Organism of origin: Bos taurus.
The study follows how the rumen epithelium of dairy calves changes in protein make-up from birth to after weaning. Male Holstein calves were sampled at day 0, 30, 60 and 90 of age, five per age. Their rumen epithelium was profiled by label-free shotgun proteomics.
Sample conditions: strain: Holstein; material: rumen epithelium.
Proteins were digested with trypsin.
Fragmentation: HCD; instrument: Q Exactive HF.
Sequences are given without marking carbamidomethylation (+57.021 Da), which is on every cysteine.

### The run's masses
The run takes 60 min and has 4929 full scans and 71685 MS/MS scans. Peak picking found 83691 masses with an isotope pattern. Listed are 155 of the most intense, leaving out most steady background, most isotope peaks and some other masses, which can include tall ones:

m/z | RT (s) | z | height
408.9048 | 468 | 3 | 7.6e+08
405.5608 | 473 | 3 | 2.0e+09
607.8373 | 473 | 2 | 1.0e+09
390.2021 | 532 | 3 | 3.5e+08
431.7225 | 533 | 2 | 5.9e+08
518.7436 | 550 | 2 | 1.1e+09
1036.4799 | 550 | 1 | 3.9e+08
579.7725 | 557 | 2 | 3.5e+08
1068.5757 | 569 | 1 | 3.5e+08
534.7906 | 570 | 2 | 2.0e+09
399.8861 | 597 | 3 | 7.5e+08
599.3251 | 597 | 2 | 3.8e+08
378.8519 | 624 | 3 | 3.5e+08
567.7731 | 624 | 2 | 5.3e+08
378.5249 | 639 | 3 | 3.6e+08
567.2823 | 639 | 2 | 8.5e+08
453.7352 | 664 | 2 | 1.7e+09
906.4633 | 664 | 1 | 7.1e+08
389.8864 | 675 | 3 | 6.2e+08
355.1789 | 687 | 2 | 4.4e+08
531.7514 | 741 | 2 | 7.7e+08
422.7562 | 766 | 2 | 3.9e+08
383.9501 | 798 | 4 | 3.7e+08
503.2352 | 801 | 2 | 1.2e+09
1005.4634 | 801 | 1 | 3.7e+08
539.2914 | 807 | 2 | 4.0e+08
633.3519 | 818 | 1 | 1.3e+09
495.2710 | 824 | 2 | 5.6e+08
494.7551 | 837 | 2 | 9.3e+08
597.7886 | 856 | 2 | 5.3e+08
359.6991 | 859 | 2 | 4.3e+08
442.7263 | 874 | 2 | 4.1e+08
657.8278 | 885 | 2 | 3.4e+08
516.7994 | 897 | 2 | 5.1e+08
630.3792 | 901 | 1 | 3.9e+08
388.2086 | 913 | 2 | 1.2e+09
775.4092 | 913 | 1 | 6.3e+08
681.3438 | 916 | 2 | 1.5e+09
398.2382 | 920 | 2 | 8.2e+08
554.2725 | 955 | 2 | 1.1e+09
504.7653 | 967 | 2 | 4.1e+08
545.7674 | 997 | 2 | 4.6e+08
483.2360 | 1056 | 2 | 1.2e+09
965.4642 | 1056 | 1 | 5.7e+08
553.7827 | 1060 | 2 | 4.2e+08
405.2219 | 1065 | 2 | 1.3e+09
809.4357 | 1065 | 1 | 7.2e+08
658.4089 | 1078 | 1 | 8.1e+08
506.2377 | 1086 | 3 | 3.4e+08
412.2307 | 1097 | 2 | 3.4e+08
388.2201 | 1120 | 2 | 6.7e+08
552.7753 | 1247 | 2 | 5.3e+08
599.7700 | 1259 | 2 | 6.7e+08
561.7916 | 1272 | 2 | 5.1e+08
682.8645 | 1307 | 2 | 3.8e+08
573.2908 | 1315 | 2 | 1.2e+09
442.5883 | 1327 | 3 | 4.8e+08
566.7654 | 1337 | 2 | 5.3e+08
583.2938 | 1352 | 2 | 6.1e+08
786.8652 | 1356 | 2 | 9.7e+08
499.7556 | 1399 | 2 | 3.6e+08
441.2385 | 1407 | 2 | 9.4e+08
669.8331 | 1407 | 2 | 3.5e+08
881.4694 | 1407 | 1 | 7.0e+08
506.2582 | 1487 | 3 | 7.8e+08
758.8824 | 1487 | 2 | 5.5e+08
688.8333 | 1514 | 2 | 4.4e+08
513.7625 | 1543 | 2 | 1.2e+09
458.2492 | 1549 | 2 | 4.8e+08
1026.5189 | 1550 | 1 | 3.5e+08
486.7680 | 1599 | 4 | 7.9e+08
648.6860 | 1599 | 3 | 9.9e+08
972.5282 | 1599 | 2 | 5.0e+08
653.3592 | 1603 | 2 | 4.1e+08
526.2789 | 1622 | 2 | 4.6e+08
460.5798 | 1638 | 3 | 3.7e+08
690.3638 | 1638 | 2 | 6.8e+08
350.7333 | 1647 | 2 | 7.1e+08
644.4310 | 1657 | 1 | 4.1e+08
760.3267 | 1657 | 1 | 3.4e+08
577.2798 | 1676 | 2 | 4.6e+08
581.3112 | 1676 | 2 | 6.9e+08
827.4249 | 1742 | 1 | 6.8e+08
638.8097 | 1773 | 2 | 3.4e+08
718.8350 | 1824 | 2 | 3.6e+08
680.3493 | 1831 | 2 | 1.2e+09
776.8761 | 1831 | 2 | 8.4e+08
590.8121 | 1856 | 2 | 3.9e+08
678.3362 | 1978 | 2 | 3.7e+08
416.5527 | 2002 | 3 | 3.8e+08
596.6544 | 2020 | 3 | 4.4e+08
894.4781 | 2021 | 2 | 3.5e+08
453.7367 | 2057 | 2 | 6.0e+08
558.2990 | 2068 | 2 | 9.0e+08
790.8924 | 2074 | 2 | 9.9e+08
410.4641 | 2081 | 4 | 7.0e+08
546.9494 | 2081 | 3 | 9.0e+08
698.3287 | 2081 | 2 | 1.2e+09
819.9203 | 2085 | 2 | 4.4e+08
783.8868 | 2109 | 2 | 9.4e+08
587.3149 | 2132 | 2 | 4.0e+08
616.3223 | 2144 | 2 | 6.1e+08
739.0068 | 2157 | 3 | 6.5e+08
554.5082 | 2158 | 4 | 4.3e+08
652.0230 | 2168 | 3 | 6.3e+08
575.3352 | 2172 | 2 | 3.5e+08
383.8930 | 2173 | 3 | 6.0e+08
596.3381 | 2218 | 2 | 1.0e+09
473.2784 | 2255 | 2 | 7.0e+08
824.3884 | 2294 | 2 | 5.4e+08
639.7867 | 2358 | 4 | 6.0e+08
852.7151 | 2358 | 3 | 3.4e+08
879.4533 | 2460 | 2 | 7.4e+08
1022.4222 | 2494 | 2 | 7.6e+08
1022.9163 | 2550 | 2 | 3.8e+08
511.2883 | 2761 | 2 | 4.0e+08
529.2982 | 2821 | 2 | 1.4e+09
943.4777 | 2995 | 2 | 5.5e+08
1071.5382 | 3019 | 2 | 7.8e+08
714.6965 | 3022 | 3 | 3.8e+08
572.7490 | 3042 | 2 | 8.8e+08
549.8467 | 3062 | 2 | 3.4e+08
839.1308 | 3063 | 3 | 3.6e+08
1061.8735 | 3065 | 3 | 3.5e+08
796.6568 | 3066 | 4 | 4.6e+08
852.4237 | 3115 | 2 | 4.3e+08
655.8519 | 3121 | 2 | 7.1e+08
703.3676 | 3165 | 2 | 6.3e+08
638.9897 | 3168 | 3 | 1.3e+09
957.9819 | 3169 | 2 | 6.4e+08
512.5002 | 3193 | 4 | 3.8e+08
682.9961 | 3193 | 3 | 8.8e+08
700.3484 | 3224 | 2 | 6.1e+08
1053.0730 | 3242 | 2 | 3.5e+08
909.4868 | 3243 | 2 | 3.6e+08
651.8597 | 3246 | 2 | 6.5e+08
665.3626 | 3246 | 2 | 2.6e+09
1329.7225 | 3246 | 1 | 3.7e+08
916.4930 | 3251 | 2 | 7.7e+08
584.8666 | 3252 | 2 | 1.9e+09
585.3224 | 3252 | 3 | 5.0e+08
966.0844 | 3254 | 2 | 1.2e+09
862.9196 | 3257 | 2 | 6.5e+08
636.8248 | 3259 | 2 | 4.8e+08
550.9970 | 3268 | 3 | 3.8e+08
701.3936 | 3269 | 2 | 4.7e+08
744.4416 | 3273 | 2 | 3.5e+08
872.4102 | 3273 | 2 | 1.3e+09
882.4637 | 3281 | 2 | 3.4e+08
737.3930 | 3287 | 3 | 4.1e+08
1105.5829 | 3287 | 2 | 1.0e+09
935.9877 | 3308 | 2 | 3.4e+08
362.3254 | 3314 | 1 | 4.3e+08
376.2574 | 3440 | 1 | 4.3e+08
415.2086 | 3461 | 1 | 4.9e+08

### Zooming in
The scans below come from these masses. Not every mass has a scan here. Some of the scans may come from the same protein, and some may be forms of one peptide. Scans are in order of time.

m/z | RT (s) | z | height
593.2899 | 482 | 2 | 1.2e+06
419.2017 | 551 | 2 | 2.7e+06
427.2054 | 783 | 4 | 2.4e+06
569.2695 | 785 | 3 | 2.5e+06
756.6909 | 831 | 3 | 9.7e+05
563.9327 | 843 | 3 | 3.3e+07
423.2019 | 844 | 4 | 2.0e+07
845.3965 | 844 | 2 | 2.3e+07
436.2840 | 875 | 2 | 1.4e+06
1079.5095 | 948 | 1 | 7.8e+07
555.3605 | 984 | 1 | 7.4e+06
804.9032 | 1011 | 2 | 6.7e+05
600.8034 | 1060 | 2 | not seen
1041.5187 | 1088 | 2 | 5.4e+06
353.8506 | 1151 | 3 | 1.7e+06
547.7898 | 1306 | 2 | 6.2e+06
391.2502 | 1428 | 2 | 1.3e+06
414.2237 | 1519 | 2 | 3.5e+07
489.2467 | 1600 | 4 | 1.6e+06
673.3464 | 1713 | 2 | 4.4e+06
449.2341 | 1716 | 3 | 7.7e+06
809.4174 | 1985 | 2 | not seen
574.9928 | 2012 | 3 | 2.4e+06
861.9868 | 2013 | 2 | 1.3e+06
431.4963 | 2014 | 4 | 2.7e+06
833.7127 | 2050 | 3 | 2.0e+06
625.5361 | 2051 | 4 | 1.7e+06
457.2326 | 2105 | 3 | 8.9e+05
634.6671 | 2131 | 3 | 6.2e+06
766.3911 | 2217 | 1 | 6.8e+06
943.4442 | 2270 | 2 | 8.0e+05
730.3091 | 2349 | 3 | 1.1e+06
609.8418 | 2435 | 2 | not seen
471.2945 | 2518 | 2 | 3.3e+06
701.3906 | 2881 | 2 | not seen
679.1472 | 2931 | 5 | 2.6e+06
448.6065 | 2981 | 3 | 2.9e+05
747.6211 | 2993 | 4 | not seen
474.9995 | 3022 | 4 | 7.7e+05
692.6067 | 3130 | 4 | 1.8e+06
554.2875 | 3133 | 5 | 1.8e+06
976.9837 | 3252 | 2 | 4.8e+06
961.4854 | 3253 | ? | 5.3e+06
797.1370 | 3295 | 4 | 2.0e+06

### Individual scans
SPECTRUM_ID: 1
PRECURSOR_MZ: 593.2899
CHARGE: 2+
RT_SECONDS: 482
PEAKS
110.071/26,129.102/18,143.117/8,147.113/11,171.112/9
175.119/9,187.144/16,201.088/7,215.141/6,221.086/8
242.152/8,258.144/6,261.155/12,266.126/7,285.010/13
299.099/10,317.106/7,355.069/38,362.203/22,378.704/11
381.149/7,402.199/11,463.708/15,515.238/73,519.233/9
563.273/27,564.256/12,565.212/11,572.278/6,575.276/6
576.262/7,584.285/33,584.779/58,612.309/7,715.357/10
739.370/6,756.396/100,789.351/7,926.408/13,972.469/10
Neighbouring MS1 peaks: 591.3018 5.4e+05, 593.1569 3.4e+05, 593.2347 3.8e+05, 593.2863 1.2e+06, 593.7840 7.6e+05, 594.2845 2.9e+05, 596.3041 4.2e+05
Sequence: unidentified

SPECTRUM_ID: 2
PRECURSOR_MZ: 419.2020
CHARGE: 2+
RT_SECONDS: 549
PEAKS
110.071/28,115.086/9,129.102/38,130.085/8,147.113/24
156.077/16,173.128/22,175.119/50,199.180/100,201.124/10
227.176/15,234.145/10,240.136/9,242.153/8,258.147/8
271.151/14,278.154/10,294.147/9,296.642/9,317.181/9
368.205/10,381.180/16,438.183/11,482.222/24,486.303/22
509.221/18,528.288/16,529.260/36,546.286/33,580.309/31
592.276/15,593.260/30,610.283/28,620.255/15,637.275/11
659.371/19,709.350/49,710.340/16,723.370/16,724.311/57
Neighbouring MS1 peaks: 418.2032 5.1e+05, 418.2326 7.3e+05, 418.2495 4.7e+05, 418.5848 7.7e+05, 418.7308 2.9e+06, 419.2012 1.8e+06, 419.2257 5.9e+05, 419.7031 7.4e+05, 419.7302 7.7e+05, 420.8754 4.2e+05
Sequence: LSQACMK
Confidence: secure, 99%
Alternative assignments: n/a
Source protein: 3-hydroxyisobutyryl-CoA hydrolase, mitochondrial (HIBCH, Q2HJ73)
Marked peaks: y6 = 724.311 | y1-H2O = 129.102 | y1 = 147.113 | a2 = 173.128 | y4 = 509.221 | y5-NH3 = 620.255 | y5 = 637.275 | y3 = 438.183 | b2 = 201.124 | y2 = 278.154 | y1-NH3 = 130.085

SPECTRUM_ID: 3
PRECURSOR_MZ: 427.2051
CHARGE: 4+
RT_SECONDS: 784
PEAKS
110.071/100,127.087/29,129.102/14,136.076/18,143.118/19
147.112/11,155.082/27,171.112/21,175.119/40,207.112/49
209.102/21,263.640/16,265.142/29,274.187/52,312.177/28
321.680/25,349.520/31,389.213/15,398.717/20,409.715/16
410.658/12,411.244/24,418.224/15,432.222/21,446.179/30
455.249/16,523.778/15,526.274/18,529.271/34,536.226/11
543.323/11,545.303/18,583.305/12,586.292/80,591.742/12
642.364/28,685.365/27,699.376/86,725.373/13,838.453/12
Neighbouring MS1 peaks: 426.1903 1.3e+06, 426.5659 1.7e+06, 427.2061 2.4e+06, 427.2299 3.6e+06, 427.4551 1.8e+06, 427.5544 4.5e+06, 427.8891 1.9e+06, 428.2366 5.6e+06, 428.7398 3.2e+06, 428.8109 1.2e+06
Sequence: HQADACHAYQIVHR
Confidence: probable, 90%
Alternative assignments: n/a
Source protein: Legumain (LGMN, Q95M12)
Marked peaks: immonium H = 110.071 | y1 = 175.119 | b8++ = 446.179 | y2 = 312.177 | y3 = 411.244 | immonium Y = 136.076 | b10++ = 591.742 | b7++ = 410.658

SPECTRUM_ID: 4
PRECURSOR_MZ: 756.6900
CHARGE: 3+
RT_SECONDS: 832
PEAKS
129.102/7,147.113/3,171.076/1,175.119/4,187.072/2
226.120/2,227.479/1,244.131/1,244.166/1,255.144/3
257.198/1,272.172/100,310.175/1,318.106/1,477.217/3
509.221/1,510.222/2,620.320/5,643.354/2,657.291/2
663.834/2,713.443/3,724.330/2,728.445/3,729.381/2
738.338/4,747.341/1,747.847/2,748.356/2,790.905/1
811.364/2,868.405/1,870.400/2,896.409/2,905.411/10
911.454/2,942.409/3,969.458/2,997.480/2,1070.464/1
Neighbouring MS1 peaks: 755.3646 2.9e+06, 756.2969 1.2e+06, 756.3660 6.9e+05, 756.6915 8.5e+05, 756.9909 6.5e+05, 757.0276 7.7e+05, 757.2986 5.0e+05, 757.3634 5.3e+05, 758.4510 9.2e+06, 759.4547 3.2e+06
Sequence: SDKKPDREEIQMSSMGSNTK
Confidence: probable, 90%
Alternative assignments: n/a
Source protein: Catenin delta 1 (CTNND1, A0ABI0NUK1)
Marked peaks: y16++ = 905.411 | y1-H2O = 129.102 | y9 = 942.409 | y1 = 147.113 | y8 = 811.364 | b11++ = 663.834 | y17++ = 969.458 | y7 = 724.330 | y16-H2O++ = 896.409 | y10 = 1070.464

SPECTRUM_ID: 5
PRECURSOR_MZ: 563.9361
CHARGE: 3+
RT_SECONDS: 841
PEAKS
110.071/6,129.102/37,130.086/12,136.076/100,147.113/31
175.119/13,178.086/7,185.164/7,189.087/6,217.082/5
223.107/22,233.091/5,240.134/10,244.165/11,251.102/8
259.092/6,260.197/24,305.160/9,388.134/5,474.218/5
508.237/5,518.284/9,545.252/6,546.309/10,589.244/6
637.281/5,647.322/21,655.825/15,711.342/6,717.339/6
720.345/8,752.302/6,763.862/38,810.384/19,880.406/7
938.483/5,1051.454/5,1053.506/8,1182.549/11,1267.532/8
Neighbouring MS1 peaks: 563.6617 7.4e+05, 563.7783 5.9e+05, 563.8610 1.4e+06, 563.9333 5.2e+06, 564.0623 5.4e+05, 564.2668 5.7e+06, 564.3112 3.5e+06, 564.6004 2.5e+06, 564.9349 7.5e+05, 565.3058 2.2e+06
Sequence: YSEKEDKYEEEIK
Confidence: secure, 99%
Alternative assignments: n/a
Source protein: Tropomyosin alpha-4 chain (TPM4, A6QR15)
Marked peaks: immonium Y = 136.076 | y12++ = 763.862 | y1-H2O = 129.102 | y1 = 147.113 | y2 = 260.197 | a2 = 223.107 | y5 = 647.322 | y6 = 810.384 | y10++ = 655.825 | y1-NH3 = 130.086 | y9 = 1182.549 | y4 = 518.284 | y8 = 1053.506 | b2 = 251.102 | y11++ = 720.345 | b7 = 880.406 | int. SE-CO = 189.087 | y11-H2O++ = 711.342 | b6 = 752.302 | int. EE = 259.092 | int. SEKE = 474.218 | b4 = 508.237 | y7 = 938.483 | b5 = 637.281 | int. SE = 217.082 | b2-H2O = 233.091 | int. EEE = 388.134

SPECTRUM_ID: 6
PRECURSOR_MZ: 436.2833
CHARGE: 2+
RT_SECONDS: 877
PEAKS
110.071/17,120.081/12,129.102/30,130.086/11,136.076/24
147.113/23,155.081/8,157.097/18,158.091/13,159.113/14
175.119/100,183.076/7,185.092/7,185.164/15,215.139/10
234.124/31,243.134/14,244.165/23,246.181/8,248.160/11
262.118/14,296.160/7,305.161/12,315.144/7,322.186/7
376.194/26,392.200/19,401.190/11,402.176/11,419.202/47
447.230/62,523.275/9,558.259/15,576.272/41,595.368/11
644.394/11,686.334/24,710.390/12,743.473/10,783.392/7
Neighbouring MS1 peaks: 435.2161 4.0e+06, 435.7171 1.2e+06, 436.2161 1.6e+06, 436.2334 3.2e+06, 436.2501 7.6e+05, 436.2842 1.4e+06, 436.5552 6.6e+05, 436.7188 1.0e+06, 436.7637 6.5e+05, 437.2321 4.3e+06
Sequence: KVEIGVVK
Confidence: probable, 90%
Alternative assignments: n/a
Source protein: NAD(P)H oxidase (H2O2-forming) (DUOX2, E1BMS3)
Marked peaks: y1-H2O = 129.102 | y1 = 147.113 | y1-NH3 = 130.086 | y6 = 644.394 | y7 = 743.473 | y2 = 246.181

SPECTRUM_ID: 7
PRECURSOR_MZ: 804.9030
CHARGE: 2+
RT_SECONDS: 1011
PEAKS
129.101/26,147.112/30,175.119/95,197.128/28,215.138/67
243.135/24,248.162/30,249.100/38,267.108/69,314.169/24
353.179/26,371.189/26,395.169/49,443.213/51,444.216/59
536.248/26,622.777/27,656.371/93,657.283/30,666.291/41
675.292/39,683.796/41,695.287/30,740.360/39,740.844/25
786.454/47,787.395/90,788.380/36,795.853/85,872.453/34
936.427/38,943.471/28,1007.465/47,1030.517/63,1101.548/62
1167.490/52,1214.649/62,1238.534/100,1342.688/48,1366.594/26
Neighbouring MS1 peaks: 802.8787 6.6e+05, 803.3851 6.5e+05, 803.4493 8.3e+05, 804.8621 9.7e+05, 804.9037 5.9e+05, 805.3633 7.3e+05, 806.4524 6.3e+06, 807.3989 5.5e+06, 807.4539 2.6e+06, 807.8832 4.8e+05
Sequence: EHQLASASEPPLSSR
Confidence: secure, 99%
Alternative assignments: n/a
Source protein: Family with sequence similarity 89 member B (ZNRD2, A0A3Q1MUH5)
Marked peaks: y1 = 175.119 | y6 = 656.371 | b2 = 267.108 | y10 = 1030.517 | y12 = 1214.649 | y11 = 1101.548 | b3 = 395.169 | y13 = 1342.688 | b2-H2O = 249.100 | y8 = 872.453 | y9 = 943.471

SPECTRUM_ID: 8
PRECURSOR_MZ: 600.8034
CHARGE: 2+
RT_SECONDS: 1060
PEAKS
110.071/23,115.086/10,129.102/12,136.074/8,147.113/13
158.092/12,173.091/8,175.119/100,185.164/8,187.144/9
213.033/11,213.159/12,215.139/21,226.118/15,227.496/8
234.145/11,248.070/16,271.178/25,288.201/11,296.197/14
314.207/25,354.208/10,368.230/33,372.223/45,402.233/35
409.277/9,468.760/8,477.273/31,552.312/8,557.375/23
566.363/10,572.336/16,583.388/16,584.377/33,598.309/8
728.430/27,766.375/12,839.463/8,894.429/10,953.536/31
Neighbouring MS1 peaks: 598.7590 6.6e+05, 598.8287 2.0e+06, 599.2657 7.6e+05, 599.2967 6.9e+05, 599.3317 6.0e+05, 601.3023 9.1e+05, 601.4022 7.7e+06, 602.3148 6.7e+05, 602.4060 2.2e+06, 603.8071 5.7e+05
Sequence: SCPQGVGLPASK
Confidence: secure, 99%
Alternative assignments: n/a
Source protein: NAD(P)H oxidase (H2O2-forming) (DUOX2, E1BMS3)
Marked peaks: y4 = 402.233 | y10 = 953.536 | y10++ = 477.273 | y8 = 728.430 | y6 = 572.336 | b2 = 248.070 | y1 = 147.113 | y1-H2O = 129.102 | y2 = 234.145 | y10-NH3++ = 468.760 | int. PQGVGL = 552.312 | y9-NH3 = 839.463

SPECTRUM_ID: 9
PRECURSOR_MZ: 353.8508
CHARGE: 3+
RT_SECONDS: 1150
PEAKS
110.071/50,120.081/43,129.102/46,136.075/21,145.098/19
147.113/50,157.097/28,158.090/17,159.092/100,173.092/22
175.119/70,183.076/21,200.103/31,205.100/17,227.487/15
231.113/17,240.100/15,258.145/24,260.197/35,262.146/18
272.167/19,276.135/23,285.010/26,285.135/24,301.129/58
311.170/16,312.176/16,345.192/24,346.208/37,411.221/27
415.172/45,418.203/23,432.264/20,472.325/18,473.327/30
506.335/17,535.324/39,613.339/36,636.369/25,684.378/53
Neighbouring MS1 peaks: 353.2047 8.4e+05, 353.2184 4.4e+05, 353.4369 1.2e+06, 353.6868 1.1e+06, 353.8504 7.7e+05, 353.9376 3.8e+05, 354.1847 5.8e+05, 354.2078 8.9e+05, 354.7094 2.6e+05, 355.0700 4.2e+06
Sequence: YHNLWAQK
Confidence: probable, 90%
Alternative assignments: n/a
Source protein: NAD(P)H oxidase (H2O2-forming) (DUOX2, E1BMS3)
Marked peaks: immonium W = 159.092 | b2 = 301.129 | immonium H = 110.071 | y1 = 147.113 | y1-H2O = 129.102 | b3 = 415.172 | y3 = 346.208 | y2-NH3 = 258.145 | immonium Y = 136.075

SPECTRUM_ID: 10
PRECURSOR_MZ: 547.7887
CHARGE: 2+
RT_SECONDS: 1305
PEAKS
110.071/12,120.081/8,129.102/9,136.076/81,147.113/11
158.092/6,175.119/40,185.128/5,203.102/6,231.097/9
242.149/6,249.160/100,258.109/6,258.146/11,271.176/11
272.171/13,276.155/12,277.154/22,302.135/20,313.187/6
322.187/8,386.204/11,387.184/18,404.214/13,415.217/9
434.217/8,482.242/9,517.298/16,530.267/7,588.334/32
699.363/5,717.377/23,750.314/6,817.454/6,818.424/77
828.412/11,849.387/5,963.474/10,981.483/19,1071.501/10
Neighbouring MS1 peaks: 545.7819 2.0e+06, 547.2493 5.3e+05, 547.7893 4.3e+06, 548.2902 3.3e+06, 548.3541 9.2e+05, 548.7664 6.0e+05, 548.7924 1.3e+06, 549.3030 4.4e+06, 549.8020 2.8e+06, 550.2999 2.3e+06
Sequence: LYTEALQEK
Confidence: secure, 99%
Alternative assignments: n/a
Source protein: NAD(P)H oxidase (H2O2-forming) (DUOX2, E1BMS3)
Marked peaks: a2 = 249.160 | immonium Y = 136.076 | y7 = 818.424 | y5 = 588.334 | y6 = 717.377 | b2 = 277.154 | int. TEA = 302.135 | y8 = 981.483 | y3-NH3 = 387.184 | y4 = 517.298 | y3 = 404.214 | y2 = 276.155 | y1 = 147.113 | y2-H2O = 258.146 | y3-H2O = 386.204 | y8-H2O = 963.474 | int. TE = 231.097 | y1-H2O = 129.102 | int. TEAL = 415.217 | y8-H2O++ = 482.242 | int. QE = 258.109 | int. ALQ = 313.187 | int. LQ = 242.149 | int. TE-CO = 203.102 | y6-H2O = 699.363 | int. AL = 185.128

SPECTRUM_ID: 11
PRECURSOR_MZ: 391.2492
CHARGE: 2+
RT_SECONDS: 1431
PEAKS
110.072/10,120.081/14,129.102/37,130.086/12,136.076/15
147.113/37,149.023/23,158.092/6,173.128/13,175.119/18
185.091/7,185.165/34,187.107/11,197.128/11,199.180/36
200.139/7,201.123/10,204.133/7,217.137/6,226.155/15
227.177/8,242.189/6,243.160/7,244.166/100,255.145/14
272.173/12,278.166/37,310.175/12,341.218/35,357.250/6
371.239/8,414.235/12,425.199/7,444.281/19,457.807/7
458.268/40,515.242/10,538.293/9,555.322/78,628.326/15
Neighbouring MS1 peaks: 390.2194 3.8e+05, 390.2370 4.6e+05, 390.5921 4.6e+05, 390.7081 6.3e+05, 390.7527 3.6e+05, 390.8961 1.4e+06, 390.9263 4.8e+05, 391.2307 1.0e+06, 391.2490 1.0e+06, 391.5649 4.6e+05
Sequence: ILPSVPR
Confidence: probable, 95%
Alternative assignments: n/a
Source protein: Prostaglandin G/H synthase 1 (PTGS1, O62664) (or a close relative)
Marked peaks: y5 = 555.322 | y4 = 458.268 | y5++ = 278.166 | a2 = 199.180 | y1 = 175.119 | y2-NH3 = 255.145 | y2 = 272.173 | y5-NH3 = 538.293 | y3 = 371.239 | b2 = 227.177 | y1-NH3 = 158.092

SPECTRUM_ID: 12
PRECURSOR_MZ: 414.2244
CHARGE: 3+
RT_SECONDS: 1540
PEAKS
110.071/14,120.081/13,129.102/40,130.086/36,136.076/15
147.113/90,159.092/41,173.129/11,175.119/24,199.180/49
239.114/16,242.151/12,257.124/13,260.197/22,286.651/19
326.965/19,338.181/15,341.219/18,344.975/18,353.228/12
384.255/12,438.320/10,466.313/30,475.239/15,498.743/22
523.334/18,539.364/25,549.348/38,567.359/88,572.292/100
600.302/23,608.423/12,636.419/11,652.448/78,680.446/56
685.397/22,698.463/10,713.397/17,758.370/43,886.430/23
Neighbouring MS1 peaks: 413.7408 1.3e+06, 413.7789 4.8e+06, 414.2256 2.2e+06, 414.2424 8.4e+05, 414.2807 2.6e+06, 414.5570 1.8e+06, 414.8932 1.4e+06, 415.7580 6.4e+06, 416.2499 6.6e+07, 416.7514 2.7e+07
Sequence: IIQQWPHYR
Confidence: secure, 99%
Alternative assignments: n/a
Source protein: Peptidoglycan recognition protein 1 (PGLYRP1, Q8SPP7)
Marked peaks: y4 = 572.292 | a2 = 199.180 | y5 = 758.370 | immonium W = 159.092 | y1 = 175.119 | y6 = 886.430 | y4++ = 286.651 | immonium Y = 136.076 | y2 = 338.181 | y3 = 475.239 | immonium H = 110.071

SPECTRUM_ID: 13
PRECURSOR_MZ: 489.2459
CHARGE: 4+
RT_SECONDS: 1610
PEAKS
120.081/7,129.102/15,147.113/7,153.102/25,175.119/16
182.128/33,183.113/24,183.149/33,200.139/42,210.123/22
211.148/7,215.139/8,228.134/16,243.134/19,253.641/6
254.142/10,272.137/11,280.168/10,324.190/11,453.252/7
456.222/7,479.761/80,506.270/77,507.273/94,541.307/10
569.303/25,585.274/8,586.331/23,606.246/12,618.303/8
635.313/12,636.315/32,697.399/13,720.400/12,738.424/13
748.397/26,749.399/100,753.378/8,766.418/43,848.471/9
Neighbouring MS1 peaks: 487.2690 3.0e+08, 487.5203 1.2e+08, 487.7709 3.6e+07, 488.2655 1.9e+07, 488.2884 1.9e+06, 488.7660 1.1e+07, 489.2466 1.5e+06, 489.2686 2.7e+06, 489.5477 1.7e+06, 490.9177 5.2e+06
Sequence: LKETEDELDKYSENLK
Confidence: uncertain, 60%
Alternative assignments: n/a
Source protein: Tropomyosin alpha-4 chain (TPM4, A6QR15), if the peptide is right
Marked peaks: y1-H2O = 129.102 | y6 = 753.378 | y1 = 147.113

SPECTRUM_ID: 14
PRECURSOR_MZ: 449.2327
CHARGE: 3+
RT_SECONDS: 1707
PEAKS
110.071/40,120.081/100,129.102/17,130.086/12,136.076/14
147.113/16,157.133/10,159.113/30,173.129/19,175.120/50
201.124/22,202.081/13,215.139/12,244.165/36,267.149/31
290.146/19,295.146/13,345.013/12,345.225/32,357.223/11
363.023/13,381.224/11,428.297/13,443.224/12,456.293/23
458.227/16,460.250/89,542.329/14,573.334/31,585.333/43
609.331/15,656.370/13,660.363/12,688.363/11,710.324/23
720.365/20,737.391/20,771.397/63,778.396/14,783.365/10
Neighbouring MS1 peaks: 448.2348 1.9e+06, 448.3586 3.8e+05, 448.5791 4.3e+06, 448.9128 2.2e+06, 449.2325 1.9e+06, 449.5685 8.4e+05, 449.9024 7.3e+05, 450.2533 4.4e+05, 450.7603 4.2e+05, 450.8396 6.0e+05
Sequence: FFNSLQEVHPK
Confidence: secure, 99%
Alternative assignments: n/a
Source protein: NAD(P)H oxidase (H2O2-forming) (DUOX2, E1BMS3)
Marked peaks: immonium F = 120.081 | y8-H2O++ = 460.250 | immonium H = 110.071 | y2 = 244.165 | a2 = 267.149 | int. SL = 201.124 | y6 = 737.391 | y6-NH3 = 720.365 | int. SL-CO = 173.129 | y1-H2O = 129.102 | int. SLQE = 458.227 | y1 = 147.113 | y5 = 609.331 | int. NS = 202.081 | b2 = 295.146 | prec-H2O+++ = 443.224 | y1-NH3 = 130.086 | y3 = 381.224

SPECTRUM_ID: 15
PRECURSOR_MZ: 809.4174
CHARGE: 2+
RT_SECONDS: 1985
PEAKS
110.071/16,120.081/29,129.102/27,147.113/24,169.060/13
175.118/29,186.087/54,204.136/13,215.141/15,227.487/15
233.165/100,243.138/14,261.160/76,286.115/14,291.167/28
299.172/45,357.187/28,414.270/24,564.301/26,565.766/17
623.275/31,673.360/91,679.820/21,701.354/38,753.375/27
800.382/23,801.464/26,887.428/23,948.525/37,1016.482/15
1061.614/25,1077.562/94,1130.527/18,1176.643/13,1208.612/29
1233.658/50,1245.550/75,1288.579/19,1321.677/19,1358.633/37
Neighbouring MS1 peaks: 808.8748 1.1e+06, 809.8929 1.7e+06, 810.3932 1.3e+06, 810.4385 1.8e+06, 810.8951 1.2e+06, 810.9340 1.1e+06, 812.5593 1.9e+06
Sequence: GGGGGVGDIFKPNISSR
Confidence: secure, 99%
Alternative assignments: n/a
Source protein: NAD(P)H oxidase (H2O2-forming) (DUOX2, E1BMS3)
Marked peaks: y6 = 673.360 | y11 = 1233.658 | y8 = 948.525 | y1 = 175.118 | immonium F = 120.081 | y7 = 801.464 | y9 = 1061.614 | b5 = 286.115 | y10 = 1176.643

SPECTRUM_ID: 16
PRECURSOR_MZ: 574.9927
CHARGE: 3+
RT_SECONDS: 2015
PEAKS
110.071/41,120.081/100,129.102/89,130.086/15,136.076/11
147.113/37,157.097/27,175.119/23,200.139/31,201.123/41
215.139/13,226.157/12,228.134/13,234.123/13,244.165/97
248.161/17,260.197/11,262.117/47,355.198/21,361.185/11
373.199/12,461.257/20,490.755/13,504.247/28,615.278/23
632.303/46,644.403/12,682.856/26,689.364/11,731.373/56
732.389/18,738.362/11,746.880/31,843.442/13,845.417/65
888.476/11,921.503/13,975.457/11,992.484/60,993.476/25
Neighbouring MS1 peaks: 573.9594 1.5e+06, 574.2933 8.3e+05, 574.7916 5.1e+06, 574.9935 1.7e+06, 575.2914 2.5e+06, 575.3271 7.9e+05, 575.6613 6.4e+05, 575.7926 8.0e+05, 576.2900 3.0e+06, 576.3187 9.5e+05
Sequence: NIDHHILHVAVDVIK
Confidence: secure, 99%
Alternative assignments: n/a
Source protein: Prostaglandin G/H synthase 1 (PTGS1, O62664)
Marked peaks: y1-H2O = 129.102 | immonium H = 110.071 | y1 = 147.113 | a2 = 200.139 | b12++ = 682.856 | b13++ = 732.389 | y1-NH3 = 130.086 | b2 = 228.134 | b8++ = 490.755 | b7 = 843.442 | y6 = 644.403 | y2 = 260.197
Probably co-isolated: GVFNVQMEPK, 2+, precursor 574.79. Ions: b2 = 157.097 | y2 = 244.165 | y4 = 504.247 | y5 = 632.303 | y6 = 731.373 | y7 = 845.417 | y8 = 992.484

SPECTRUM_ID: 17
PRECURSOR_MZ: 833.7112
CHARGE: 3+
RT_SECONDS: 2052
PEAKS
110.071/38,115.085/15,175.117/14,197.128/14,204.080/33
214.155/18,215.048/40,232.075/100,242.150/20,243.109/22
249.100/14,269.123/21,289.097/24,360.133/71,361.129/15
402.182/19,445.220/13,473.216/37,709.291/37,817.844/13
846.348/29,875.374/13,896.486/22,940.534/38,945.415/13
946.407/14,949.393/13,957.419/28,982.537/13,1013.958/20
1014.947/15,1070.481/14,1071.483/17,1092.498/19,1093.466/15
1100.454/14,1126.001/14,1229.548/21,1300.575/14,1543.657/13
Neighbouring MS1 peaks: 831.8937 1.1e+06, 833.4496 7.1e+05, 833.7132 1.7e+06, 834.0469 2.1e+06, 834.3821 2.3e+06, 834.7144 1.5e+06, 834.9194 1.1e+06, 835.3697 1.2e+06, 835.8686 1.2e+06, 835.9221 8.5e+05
Sequence: ACQLINQQDQAHFVHHYENF
Confidence: secure, 99%
Alternative assignments: n/a
Source protein: NAD(P)H oxidase (H2O2-forming) (DUOX2, E1BMS3)
Marked peaks: b2 = 232.075 | b3 = 360.133 | immonium H = 110.071 | b4 = 473.216 | y5 = 709.291 | a2 = 204.080 | y6 = 846.348 | y15++ = 957.419 | int. CQ = 289.097 | int. NQ = 243.109 | y9 = 1229.548 | y16++ = 1013.958 | int. QL = 242.150 | int. CQL = 402.182 | y8 = 1092.498 | int. QL-CO = 214.155 | b9 = 1071.483 | y10 = 1300.575 | y18-NH3++ = 1126.001 | y7 = 945.415 | a4 = 445.220 | y12 = 1543.657

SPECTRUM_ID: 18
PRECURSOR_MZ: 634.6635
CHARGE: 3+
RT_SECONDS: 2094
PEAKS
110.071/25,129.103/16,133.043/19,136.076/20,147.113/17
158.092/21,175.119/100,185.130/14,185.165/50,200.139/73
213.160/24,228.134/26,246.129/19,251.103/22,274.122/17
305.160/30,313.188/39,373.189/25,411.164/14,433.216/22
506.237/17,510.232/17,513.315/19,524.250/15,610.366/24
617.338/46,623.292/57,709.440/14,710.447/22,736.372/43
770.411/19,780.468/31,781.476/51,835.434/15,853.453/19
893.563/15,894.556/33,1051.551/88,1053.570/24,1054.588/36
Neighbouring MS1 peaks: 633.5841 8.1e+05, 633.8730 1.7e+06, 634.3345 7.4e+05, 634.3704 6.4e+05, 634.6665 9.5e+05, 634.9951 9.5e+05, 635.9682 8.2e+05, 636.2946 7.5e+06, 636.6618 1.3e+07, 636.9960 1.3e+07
Sequence: SPSKENIADVLETYHAK
Confidence: uncertain, 60%
Alternative assignments: NLVTGDHIPTPQDLPQR via the M+1 peak (outside chance, 15%)
Source protein: 3-hydroxyisobutyryl-CoA hydrolase, mitochondrial (HIBCH, Q2HJ73), if the peptide is right
Marked peaks (best match): y2-H2O = 200.139 | immonium H = 110.071 | immonium Y = 136.076 | y1 = 147.113 | y1-H2O = 129.103
Probably co-isolated: VLCLAVAVGHVK, 2+, precursor 633.37. Ions: b2 = 213.160 | b3 = 373.189 | y6 = 610.366 | y7 = 709.440 | y8 = 780.468 | y9 = 893.563

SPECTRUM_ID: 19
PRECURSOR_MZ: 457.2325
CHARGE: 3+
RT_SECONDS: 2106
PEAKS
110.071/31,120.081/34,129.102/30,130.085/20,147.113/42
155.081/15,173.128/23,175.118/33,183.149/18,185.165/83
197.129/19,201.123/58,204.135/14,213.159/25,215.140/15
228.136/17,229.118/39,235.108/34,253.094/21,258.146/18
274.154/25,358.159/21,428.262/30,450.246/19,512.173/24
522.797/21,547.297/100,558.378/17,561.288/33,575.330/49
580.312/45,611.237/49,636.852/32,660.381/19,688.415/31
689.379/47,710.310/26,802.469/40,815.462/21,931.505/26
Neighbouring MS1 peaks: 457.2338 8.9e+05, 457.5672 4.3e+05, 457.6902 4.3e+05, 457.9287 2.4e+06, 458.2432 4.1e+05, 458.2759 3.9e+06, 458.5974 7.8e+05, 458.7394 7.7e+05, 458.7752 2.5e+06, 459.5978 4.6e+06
Sequence: DHSGDVVLPFQR
Confidence: secure, 99%
Alternative assignments: n/a
Source protein: NAD(P)H oxidase (H2O2-forming) (DUOX2, E1BMS3)
Marked peaks: y4 = 547.297 | b6 = 611.237 | immonium F = 120.081 | y1 = 175.118 | immonium H = 110.071 | b7 = 710.310 | y4++ = 274.154 | b5 = 512.173 | b2 = 253.094 | y3 = 450.246 | y5 = 660.381
Probably co-isolated: VLDLELKGDIEK, 3+, precursor 457.93. Ions: y1 = 147.113 | b2 = 213.159 | y5 = 561.288 | y6 = 689.379 | y7 = 802.469 | y8 = 931.505

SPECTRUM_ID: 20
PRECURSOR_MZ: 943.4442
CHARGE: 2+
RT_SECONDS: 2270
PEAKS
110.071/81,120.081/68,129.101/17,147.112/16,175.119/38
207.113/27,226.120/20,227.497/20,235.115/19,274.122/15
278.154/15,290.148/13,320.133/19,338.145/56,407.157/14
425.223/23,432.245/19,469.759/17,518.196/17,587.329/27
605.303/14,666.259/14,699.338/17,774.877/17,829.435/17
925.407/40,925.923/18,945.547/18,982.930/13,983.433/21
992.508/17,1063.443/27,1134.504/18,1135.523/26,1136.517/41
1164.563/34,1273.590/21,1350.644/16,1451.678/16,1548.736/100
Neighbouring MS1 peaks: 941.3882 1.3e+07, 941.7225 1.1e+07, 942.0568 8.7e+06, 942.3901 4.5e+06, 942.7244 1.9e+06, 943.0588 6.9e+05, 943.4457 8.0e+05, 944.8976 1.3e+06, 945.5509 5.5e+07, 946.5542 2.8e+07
Sequence: AEHPTWGDEQLFQTAR
Confidence: probable, 90%
Alternative assignments: n/a
Source protein: Prostaglandin G/H synthase 1 (PTGS1, O62664)
Marked peaks: y13 = 1548.736 | immonium H = 110.071 | immonium F = 120.081 | b3 = 338.145 | y1 = 175.119 | y10 = 1164.563 | b3-H2O = 320.133 | y8 = 992.508 | y13++ = 774.877 | y12 = 1451.678 | y11 = 1350.644 | y5-NH3 = 605.303

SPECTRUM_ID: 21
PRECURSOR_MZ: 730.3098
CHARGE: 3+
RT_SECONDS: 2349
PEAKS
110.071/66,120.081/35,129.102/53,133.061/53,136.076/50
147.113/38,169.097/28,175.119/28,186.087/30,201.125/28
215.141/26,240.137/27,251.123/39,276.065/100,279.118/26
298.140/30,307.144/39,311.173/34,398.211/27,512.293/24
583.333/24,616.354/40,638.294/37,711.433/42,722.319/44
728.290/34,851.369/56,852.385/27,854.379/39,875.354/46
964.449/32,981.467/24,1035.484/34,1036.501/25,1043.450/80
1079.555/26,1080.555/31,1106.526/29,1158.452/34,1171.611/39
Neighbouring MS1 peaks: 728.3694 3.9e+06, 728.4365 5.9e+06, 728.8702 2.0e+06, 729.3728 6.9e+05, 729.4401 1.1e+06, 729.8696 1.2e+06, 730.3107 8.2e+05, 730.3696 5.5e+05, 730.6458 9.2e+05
Sequence: DCLTSYYKDPAFYEECK
Confidence: probable, 90%
Alternative assignments: n/a
Source protein: COX assembly mitochondrial protein homolog (CMC1, Q3SZM6)
Marked peaks: b2 = 276.065 | y8 = 1043.450 | y1-H2O = 129.102 | immonium Y = 136.076 | y6 = 875.354 | b12-H2O++ = 722.319 | y2 = 307.144 | y1 = 147.113 | immonium F = 120.081 | y5 = 728.290

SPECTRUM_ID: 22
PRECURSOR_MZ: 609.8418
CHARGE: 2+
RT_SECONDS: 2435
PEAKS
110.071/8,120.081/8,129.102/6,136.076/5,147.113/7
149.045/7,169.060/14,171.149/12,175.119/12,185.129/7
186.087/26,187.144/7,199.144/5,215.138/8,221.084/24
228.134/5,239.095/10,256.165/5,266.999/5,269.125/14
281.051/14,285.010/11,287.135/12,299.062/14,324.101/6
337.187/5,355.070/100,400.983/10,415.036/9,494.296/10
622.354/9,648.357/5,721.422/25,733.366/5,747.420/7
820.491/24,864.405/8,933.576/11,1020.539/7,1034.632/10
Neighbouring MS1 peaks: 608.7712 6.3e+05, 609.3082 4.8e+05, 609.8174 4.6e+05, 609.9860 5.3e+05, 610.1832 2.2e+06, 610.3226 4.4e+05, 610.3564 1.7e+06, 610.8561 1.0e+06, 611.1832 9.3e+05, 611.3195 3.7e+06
Sequence: VVCLVLDVSSK
Confidence: probable, 90%
Alternative assignments: n/a
Source protein: Calcium-activated chloride channel regulator 2 (CLCA2, A0A3Q1LZW2)
Marked peaks: a2 = 171.149 | y1 = 147.113 | y9 = 1020.539 | y7 = 747.420 | y1-H2O = 129.102 | y6 = 648.357 | b2 = 199.144

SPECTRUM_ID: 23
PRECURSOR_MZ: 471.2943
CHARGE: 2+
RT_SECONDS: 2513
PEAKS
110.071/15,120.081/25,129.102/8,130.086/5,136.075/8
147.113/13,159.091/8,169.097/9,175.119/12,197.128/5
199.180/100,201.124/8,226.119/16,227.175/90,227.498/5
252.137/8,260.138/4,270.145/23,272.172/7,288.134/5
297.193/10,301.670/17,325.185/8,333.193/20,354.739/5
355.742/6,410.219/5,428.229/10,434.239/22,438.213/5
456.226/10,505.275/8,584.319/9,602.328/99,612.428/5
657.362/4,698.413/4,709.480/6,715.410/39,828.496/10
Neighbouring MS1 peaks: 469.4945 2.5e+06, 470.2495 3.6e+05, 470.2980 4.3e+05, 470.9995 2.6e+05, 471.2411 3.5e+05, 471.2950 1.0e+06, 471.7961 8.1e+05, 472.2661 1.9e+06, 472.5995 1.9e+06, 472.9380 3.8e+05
Sequence: ILIPATWK
Confidence: secure, 99%
Alternative assignments: n/a
Source protein: Calcium-activated chloride channel regulator 2 (CLCA2, A0A3Q1LZW2)
Marked peaks: a2 = 199.180 | y5 = 602.328 | b2 = 227.175 | y6 = 715.410 | int. PAT = 270.145 | y3 = 434.239 | y2 = 333.193 | y5++ = 301.670 | y1 = 147.113 | int. PATW = 456.226 | y7 = 828.496 | y5-H2O = 584.319 | int. PA = 169.097 | y4 = 505.275 | immonium W = 159.091 | y1-H2O = 129.102 | int. TW = 288.134 | y1-NH3 = 130.086 | int. TW-CO = 260.138

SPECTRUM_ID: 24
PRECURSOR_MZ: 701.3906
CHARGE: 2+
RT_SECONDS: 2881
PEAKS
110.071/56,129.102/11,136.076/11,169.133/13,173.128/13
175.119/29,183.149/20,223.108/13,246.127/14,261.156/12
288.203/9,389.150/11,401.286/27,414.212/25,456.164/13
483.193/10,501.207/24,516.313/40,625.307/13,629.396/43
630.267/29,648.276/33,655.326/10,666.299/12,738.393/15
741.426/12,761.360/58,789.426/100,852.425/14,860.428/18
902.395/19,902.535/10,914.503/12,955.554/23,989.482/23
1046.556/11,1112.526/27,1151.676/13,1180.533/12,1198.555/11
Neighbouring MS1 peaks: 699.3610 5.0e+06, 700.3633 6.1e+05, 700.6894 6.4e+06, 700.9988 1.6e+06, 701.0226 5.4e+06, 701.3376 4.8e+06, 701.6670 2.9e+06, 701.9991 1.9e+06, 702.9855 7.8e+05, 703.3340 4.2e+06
Sequence: SYPVTIQLLPDR
Confidence: probable, 90%
Alternative assignments: n/a
Source protein: NAD(P)H oxidase (H2O2-forming) (DUOX2, E1BMS3)
Marked peaks: y1 = 175.119 | y8 = 955.554 | a2 = 223.108 | y10 = 1151.676 | y6 = 741.426 | immonium Y = 136.076

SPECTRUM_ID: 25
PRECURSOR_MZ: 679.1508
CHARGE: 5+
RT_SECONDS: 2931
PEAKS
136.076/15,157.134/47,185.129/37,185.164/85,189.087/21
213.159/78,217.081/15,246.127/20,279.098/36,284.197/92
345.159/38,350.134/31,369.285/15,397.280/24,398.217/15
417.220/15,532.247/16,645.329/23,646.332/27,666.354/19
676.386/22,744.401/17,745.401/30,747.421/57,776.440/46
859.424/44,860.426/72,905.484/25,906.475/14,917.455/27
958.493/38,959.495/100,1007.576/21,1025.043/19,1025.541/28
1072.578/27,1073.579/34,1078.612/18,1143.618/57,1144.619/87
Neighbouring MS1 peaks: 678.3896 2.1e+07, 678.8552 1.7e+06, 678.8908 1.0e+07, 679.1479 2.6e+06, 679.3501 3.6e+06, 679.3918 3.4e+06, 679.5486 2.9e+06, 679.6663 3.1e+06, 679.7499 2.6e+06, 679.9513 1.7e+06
Sequence: IACLALGTNEYHPFTLTSAPHEETLSLHIR
Confidence: uncertain, 60%
Alternative assignments: n/a
Source protein: NAD(P)H oxidase (H2O2-forming) (DUOX2, E1BMS3), if the peptide is right
Marked peaks: a2 = 157.134 | b3 = 345.159 | b2 = 185.129 | y13++ = 745.401 | y18++ iso1 = 1025.541 | y24+++ = 917.455 | y18++ = 1025.043 | y11++ = 666.354 | immonium Y = 136.076
Probably co-isolated: LVAIVDVIDQNR, 2+, precursor 677.89. Ions: b2 = 213.159 | b3 = 284.197 | b4 = 397.280 | y3 = 417.220 | y4 = 532.247 | y5 = 645.329 | y6 = 744.401 | y7 = 859.424 | y8 = 958.493

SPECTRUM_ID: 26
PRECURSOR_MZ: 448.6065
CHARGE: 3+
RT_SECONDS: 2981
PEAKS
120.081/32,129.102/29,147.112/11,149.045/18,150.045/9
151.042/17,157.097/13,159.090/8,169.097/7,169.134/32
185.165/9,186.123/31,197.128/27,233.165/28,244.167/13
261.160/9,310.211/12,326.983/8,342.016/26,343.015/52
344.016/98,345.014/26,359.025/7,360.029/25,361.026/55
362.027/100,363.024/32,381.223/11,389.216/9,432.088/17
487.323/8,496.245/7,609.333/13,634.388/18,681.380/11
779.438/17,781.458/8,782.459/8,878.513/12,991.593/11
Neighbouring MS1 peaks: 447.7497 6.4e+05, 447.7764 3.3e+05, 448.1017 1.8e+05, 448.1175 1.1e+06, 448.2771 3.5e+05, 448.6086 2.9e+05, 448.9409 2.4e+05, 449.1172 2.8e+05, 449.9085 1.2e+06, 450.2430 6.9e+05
Sequence: GVPVLVGLLDHPK
Confidence: secure, 99%
Alternative assignments: n/a
Source protein: Catenin delta 1 (CTNND1, A0ABI0NUK1)
Marked peaks: a2 = 129.102 | y7 = 779.438 | y2 = 244.167 | b2 = 157.097 | y5 = 609.333 | y8 = 878.513 | y3 = 381.223 | y9 = 991.593 | y1 = 147.112 | y4 = 496.245

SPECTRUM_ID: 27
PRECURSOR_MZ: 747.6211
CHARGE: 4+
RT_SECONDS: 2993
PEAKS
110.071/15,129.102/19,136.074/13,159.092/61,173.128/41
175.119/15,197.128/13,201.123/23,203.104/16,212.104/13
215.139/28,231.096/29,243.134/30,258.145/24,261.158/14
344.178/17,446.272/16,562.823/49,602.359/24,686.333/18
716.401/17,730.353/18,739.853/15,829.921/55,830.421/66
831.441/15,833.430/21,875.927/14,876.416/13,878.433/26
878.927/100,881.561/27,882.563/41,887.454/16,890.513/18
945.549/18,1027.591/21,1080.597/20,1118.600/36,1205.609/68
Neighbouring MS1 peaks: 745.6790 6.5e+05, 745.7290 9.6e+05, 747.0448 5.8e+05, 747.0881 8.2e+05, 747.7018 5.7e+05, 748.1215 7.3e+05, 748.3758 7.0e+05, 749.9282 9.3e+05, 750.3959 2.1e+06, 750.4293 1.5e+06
Sequence: no confident match

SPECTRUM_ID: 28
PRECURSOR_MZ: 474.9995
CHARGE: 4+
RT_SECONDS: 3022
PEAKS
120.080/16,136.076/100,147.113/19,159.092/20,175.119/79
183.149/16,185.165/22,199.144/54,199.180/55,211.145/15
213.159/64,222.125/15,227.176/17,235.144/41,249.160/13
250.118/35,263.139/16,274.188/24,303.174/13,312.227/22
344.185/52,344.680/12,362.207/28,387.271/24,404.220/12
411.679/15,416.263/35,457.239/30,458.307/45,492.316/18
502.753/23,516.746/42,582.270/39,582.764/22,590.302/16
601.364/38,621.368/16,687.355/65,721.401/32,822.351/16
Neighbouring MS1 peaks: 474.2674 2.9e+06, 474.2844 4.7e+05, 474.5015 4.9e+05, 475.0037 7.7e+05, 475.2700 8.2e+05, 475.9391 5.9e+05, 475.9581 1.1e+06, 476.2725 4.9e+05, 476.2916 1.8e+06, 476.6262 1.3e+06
Sequence: DSTHFPHPLMIYAIVR
Confidence: secure, 99%
Alternative assignments: n/a
Source protein: Calcium-activated chloride channel regulator 2 (CLCA2, A0A3Q1LZW2)
Marked peaks: immonium Y = 136.076 | y1 = 175.119 | y4 = 458.307 | b9++ = 516.746 | b10++ = 582.270 | y2 = 274.188 | y3 = 387.271 | b7 = 822.351 | y5 = 621.368 | immonium F = 120.080 | b7++ = 411.679

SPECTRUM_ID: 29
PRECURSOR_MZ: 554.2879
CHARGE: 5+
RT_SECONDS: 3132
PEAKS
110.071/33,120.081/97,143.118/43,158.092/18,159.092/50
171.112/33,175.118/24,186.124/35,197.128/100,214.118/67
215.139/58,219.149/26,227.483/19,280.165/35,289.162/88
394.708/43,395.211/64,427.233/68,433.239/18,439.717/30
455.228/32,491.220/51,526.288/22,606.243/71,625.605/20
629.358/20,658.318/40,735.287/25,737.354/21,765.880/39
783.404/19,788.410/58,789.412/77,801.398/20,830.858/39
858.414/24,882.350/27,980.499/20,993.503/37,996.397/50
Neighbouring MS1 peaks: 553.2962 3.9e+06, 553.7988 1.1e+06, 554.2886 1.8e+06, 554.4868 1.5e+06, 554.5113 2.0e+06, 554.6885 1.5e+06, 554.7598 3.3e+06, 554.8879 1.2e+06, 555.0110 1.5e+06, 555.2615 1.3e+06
Sequence: GLPESVIWAVNAGGEAHVDVHGIHFR
Confidence: probable, 90%
Alternative assignments: n/a
Source protein: Malectin (MLEC, A0AAA9TDE9)
Marked peaks: immonium F = 120.081 | y7+++ = 289.162 | immonium W = 159.092 | a2 = 143.118 | y14++ = 765.880 | b2 = 171.112 | immonium H = 110.071 | y1 = 175.118 | y16++ = 858.414 | int. PESVI = 526.288 | y15++ = 801.398 | y8 = 980.499 | y5 = 629.358 | y7++ = 433.239 | y1-NH3 = 158.092

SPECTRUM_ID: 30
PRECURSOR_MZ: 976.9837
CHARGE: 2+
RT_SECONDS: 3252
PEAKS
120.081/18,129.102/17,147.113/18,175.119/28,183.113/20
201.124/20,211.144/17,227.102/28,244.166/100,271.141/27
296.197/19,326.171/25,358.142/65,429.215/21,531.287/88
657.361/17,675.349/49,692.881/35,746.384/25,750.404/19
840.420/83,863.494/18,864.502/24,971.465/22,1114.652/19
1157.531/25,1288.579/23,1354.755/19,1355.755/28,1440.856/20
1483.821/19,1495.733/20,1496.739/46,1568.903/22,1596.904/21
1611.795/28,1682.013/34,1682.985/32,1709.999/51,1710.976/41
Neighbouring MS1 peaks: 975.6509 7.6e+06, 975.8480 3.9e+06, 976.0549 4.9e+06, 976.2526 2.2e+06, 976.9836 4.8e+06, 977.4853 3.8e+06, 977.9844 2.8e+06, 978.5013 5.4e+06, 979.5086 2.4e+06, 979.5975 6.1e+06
Sequence: AAQAPLLMWMPPDPTTGR
Confidence: probable, 90%
Alternative assignments: n/a
Source protein: NAD(P)H oxidase (H2O2-forming) (DUOX2, E1BMS3)
Marked peaks: y5 = 531.287 | y8 = 840.420 | y13-H2O = 1496.739 | y14 = 1611.795 | y1 = 175.119 | b3 = 271.141 | y10 = 1157.531 | y11 = 1288.579 | y9 = 971.465
Probably co-isolated: MPEVPGFYWVAPCISAK, 2+, precursor 976.47. Ions: y1 = 147.113 | b3 = 358.142 | y6 = 675.349 | y7 = 746.384 | y13 = 1495.733

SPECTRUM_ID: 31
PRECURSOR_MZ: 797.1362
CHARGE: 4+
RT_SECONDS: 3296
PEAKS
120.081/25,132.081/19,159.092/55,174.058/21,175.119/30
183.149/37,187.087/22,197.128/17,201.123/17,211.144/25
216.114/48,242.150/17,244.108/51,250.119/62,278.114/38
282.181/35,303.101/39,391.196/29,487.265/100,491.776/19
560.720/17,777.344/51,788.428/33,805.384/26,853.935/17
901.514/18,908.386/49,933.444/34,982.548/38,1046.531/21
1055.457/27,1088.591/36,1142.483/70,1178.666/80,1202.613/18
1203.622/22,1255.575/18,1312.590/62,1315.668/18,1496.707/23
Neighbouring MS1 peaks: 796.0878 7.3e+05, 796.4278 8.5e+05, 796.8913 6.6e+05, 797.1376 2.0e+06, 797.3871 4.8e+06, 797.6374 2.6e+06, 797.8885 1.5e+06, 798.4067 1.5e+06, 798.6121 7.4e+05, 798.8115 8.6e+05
Sequence: GWNTLGAHSGPTWNPIAIGISFMGNYMHR
Confidence: probable, 90%
Alternative assignments: n/a
Source protein: Peptidoglycan recognition protein 1 (PGLYRP1, Q8SPP7)
Marked peaks: y9 = 1142.483 | y11 = 1312.590 | immonium W = 159.092 | y6 = 777.344 | b2 = 244.108 | y7 = 908.386 | a2 = 216.114 | int. PIA = 282.181 | y1 = 175.119 | y8 = 1055.457 | immonium F = 120.081 | y13 = 1496.707 | y10 = 1255.575 | int. LGA = 242.150 | y15++ = 853.935
Probably co-isolated: NYLDWLTSIPWGK, 2+, precursor 796.91. Ions: b2 = 278.114 | b3 = 391.196 | y4 = 487.265 | y7 = 788.428 | b6 = 805.384 | y8 = 901.514

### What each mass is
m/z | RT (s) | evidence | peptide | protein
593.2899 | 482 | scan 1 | unlabelled | -
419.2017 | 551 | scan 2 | LSQACMK | HIBCH
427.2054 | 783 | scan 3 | HQADACHAYQIVHR | LGMN
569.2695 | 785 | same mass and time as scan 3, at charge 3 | HQADACHAYQIVHR | LGMN
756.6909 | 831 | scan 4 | SDKKPDREEIQMSSMGSNTK | CTNND1
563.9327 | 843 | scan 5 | YSEKEDKYEEEIK | TPM4
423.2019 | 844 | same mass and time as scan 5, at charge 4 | YSEKEDKYEEEIK | TPM4
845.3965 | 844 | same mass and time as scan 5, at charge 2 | YSEKEDKYEEEIK | TPM4
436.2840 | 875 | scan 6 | KVEIGVVK | DUOX2
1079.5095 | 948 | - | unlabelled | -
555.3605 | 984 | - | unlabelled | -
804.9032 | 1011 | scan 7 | EHQLASASEPPLSSR | ZNRD2
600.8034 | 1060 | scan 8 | SCPQGVGLPASK | DUOX2
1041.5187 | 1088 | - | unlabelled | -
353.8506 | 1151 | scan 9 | YHNLWAQK | DUOX2
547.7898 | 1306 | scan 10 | LYTEALQEK | DUOX2
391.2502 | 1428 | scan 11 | ILPSVPR | PTGS1 (or a close relative)
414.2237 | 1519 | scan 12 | IIQQWPHYR | PGLYRP1
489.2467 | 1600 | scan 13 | LKETEDELDKYSENLK (uncertain) | TPM4, if the peptide is right
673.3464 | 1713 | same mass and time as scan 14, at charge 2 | FFNSLQEVHPK | DUOX2
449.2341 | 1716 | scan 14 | FFNSLQEVHPK | DUOX2
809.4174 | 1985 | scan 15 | GGGGGVGDIFKPNISSR | DUOX2
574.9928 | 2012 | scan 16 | NIDHHILHVAVDVIK | PTGS1
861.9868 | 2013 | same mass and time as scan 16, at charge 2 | NIDHHILHVAVDVIK | PTGS1
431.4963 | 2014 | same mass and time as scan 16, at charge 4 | NIDHHILHVAVDVIK | PTGS1
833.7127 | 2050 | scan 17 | ACQLINQQDQAHFVHHYENF | DUOX2
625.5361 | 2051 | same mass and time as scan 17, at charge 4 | ACQLINQQDQAHFVHHYENF | DUOX2
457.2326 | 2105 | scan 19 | DHSGDVVLPFQR | DUOX2
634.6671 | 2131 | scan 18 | SPSKENIADVLETYHAK (uncertain) | HIBCH, if the peptide is right
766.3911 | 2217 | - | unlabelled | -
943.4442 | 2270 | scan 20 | AEHPTWGDEQLFQTAR | PTGS1
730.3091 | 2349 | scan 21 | DCLTSYYKDPAFYEECK | CMC1
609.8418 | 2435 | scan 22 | VVCLVLDVSSK | CLCA2
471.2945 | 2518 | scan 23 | ILIPATWK | CLCA2
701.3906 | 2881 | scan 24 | SYPVTIQLLPDR | DUOX2
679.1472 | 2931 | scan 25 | IACLALGTNEYHPFTLTSAPHEETLSLHIR (uncertain) | DUOX2, if the peptide is right
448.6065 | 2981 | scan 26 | GVPVLVGLLDHPK | CTNND1
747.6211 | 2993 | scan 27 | unlabelled | -
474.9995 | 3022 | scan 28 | DSTHFPHPLMIYAIVR | CLCA2
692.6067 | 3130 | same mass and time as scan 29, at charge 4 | GLPESVIWAVNAGGEAHVDVHGIHFR | MLEC
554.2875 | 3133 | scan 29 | GLPESVIWAVNAGGEAHVDVHGIHFR | MLEC
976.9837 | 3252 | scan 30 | AAQAPLLMWMPPDPTTGR | DUOX2
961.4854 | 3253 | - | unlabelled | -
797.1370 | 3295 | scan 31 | GWNTLGAHSGPTWNPIAIGISFMGNYMHR | PGLYRP1

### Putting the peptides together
- Scans 4 and 26: 2 peptides of Catenin delta 1 (CTNND1, A0ABI0NUK1). These scans cover residues 409-421 and 873-892 of its 983 residues.
- Scans 6, 8, 9, 10, 14, 15, 17, 19, 24 and 30: 10 peptides of NAD(P)H oxidase (H2O2-forming) (DUOX2, E1BMS3). These scans cover residues 143-154, 214-231, 261-268, 659-670, 944-960, 972-983, 1007-1015, 1266-1273, 1495-1505 and 1526-1545 of its 1545 residues. Scan 25 may belong here too.
- Scans 11, 16 and 20: 3 peptides of Prostaglandin G/H synthase 1 (PTGS1, O62664). These scans cover residues 151-157, 318-333 and 439-453 of its 600 residues. 1 of the peptides could also come from a close relative.
- Scans 12 and 31: 2 peptides of Peptidoglycan recognition protein 1 (PGLYRP1, Q8SPP7). These scans cover residues 104-132 and 180-188 of its 190 residues.
- Scans 22, 23 and 28: 3 peptides of Calcium-activated chloride channel regulator 2 (CLCA2, A0A3Q1LZW2). These scans cover residues 166-173, 390-400 and 693-708 of its 1022 residues.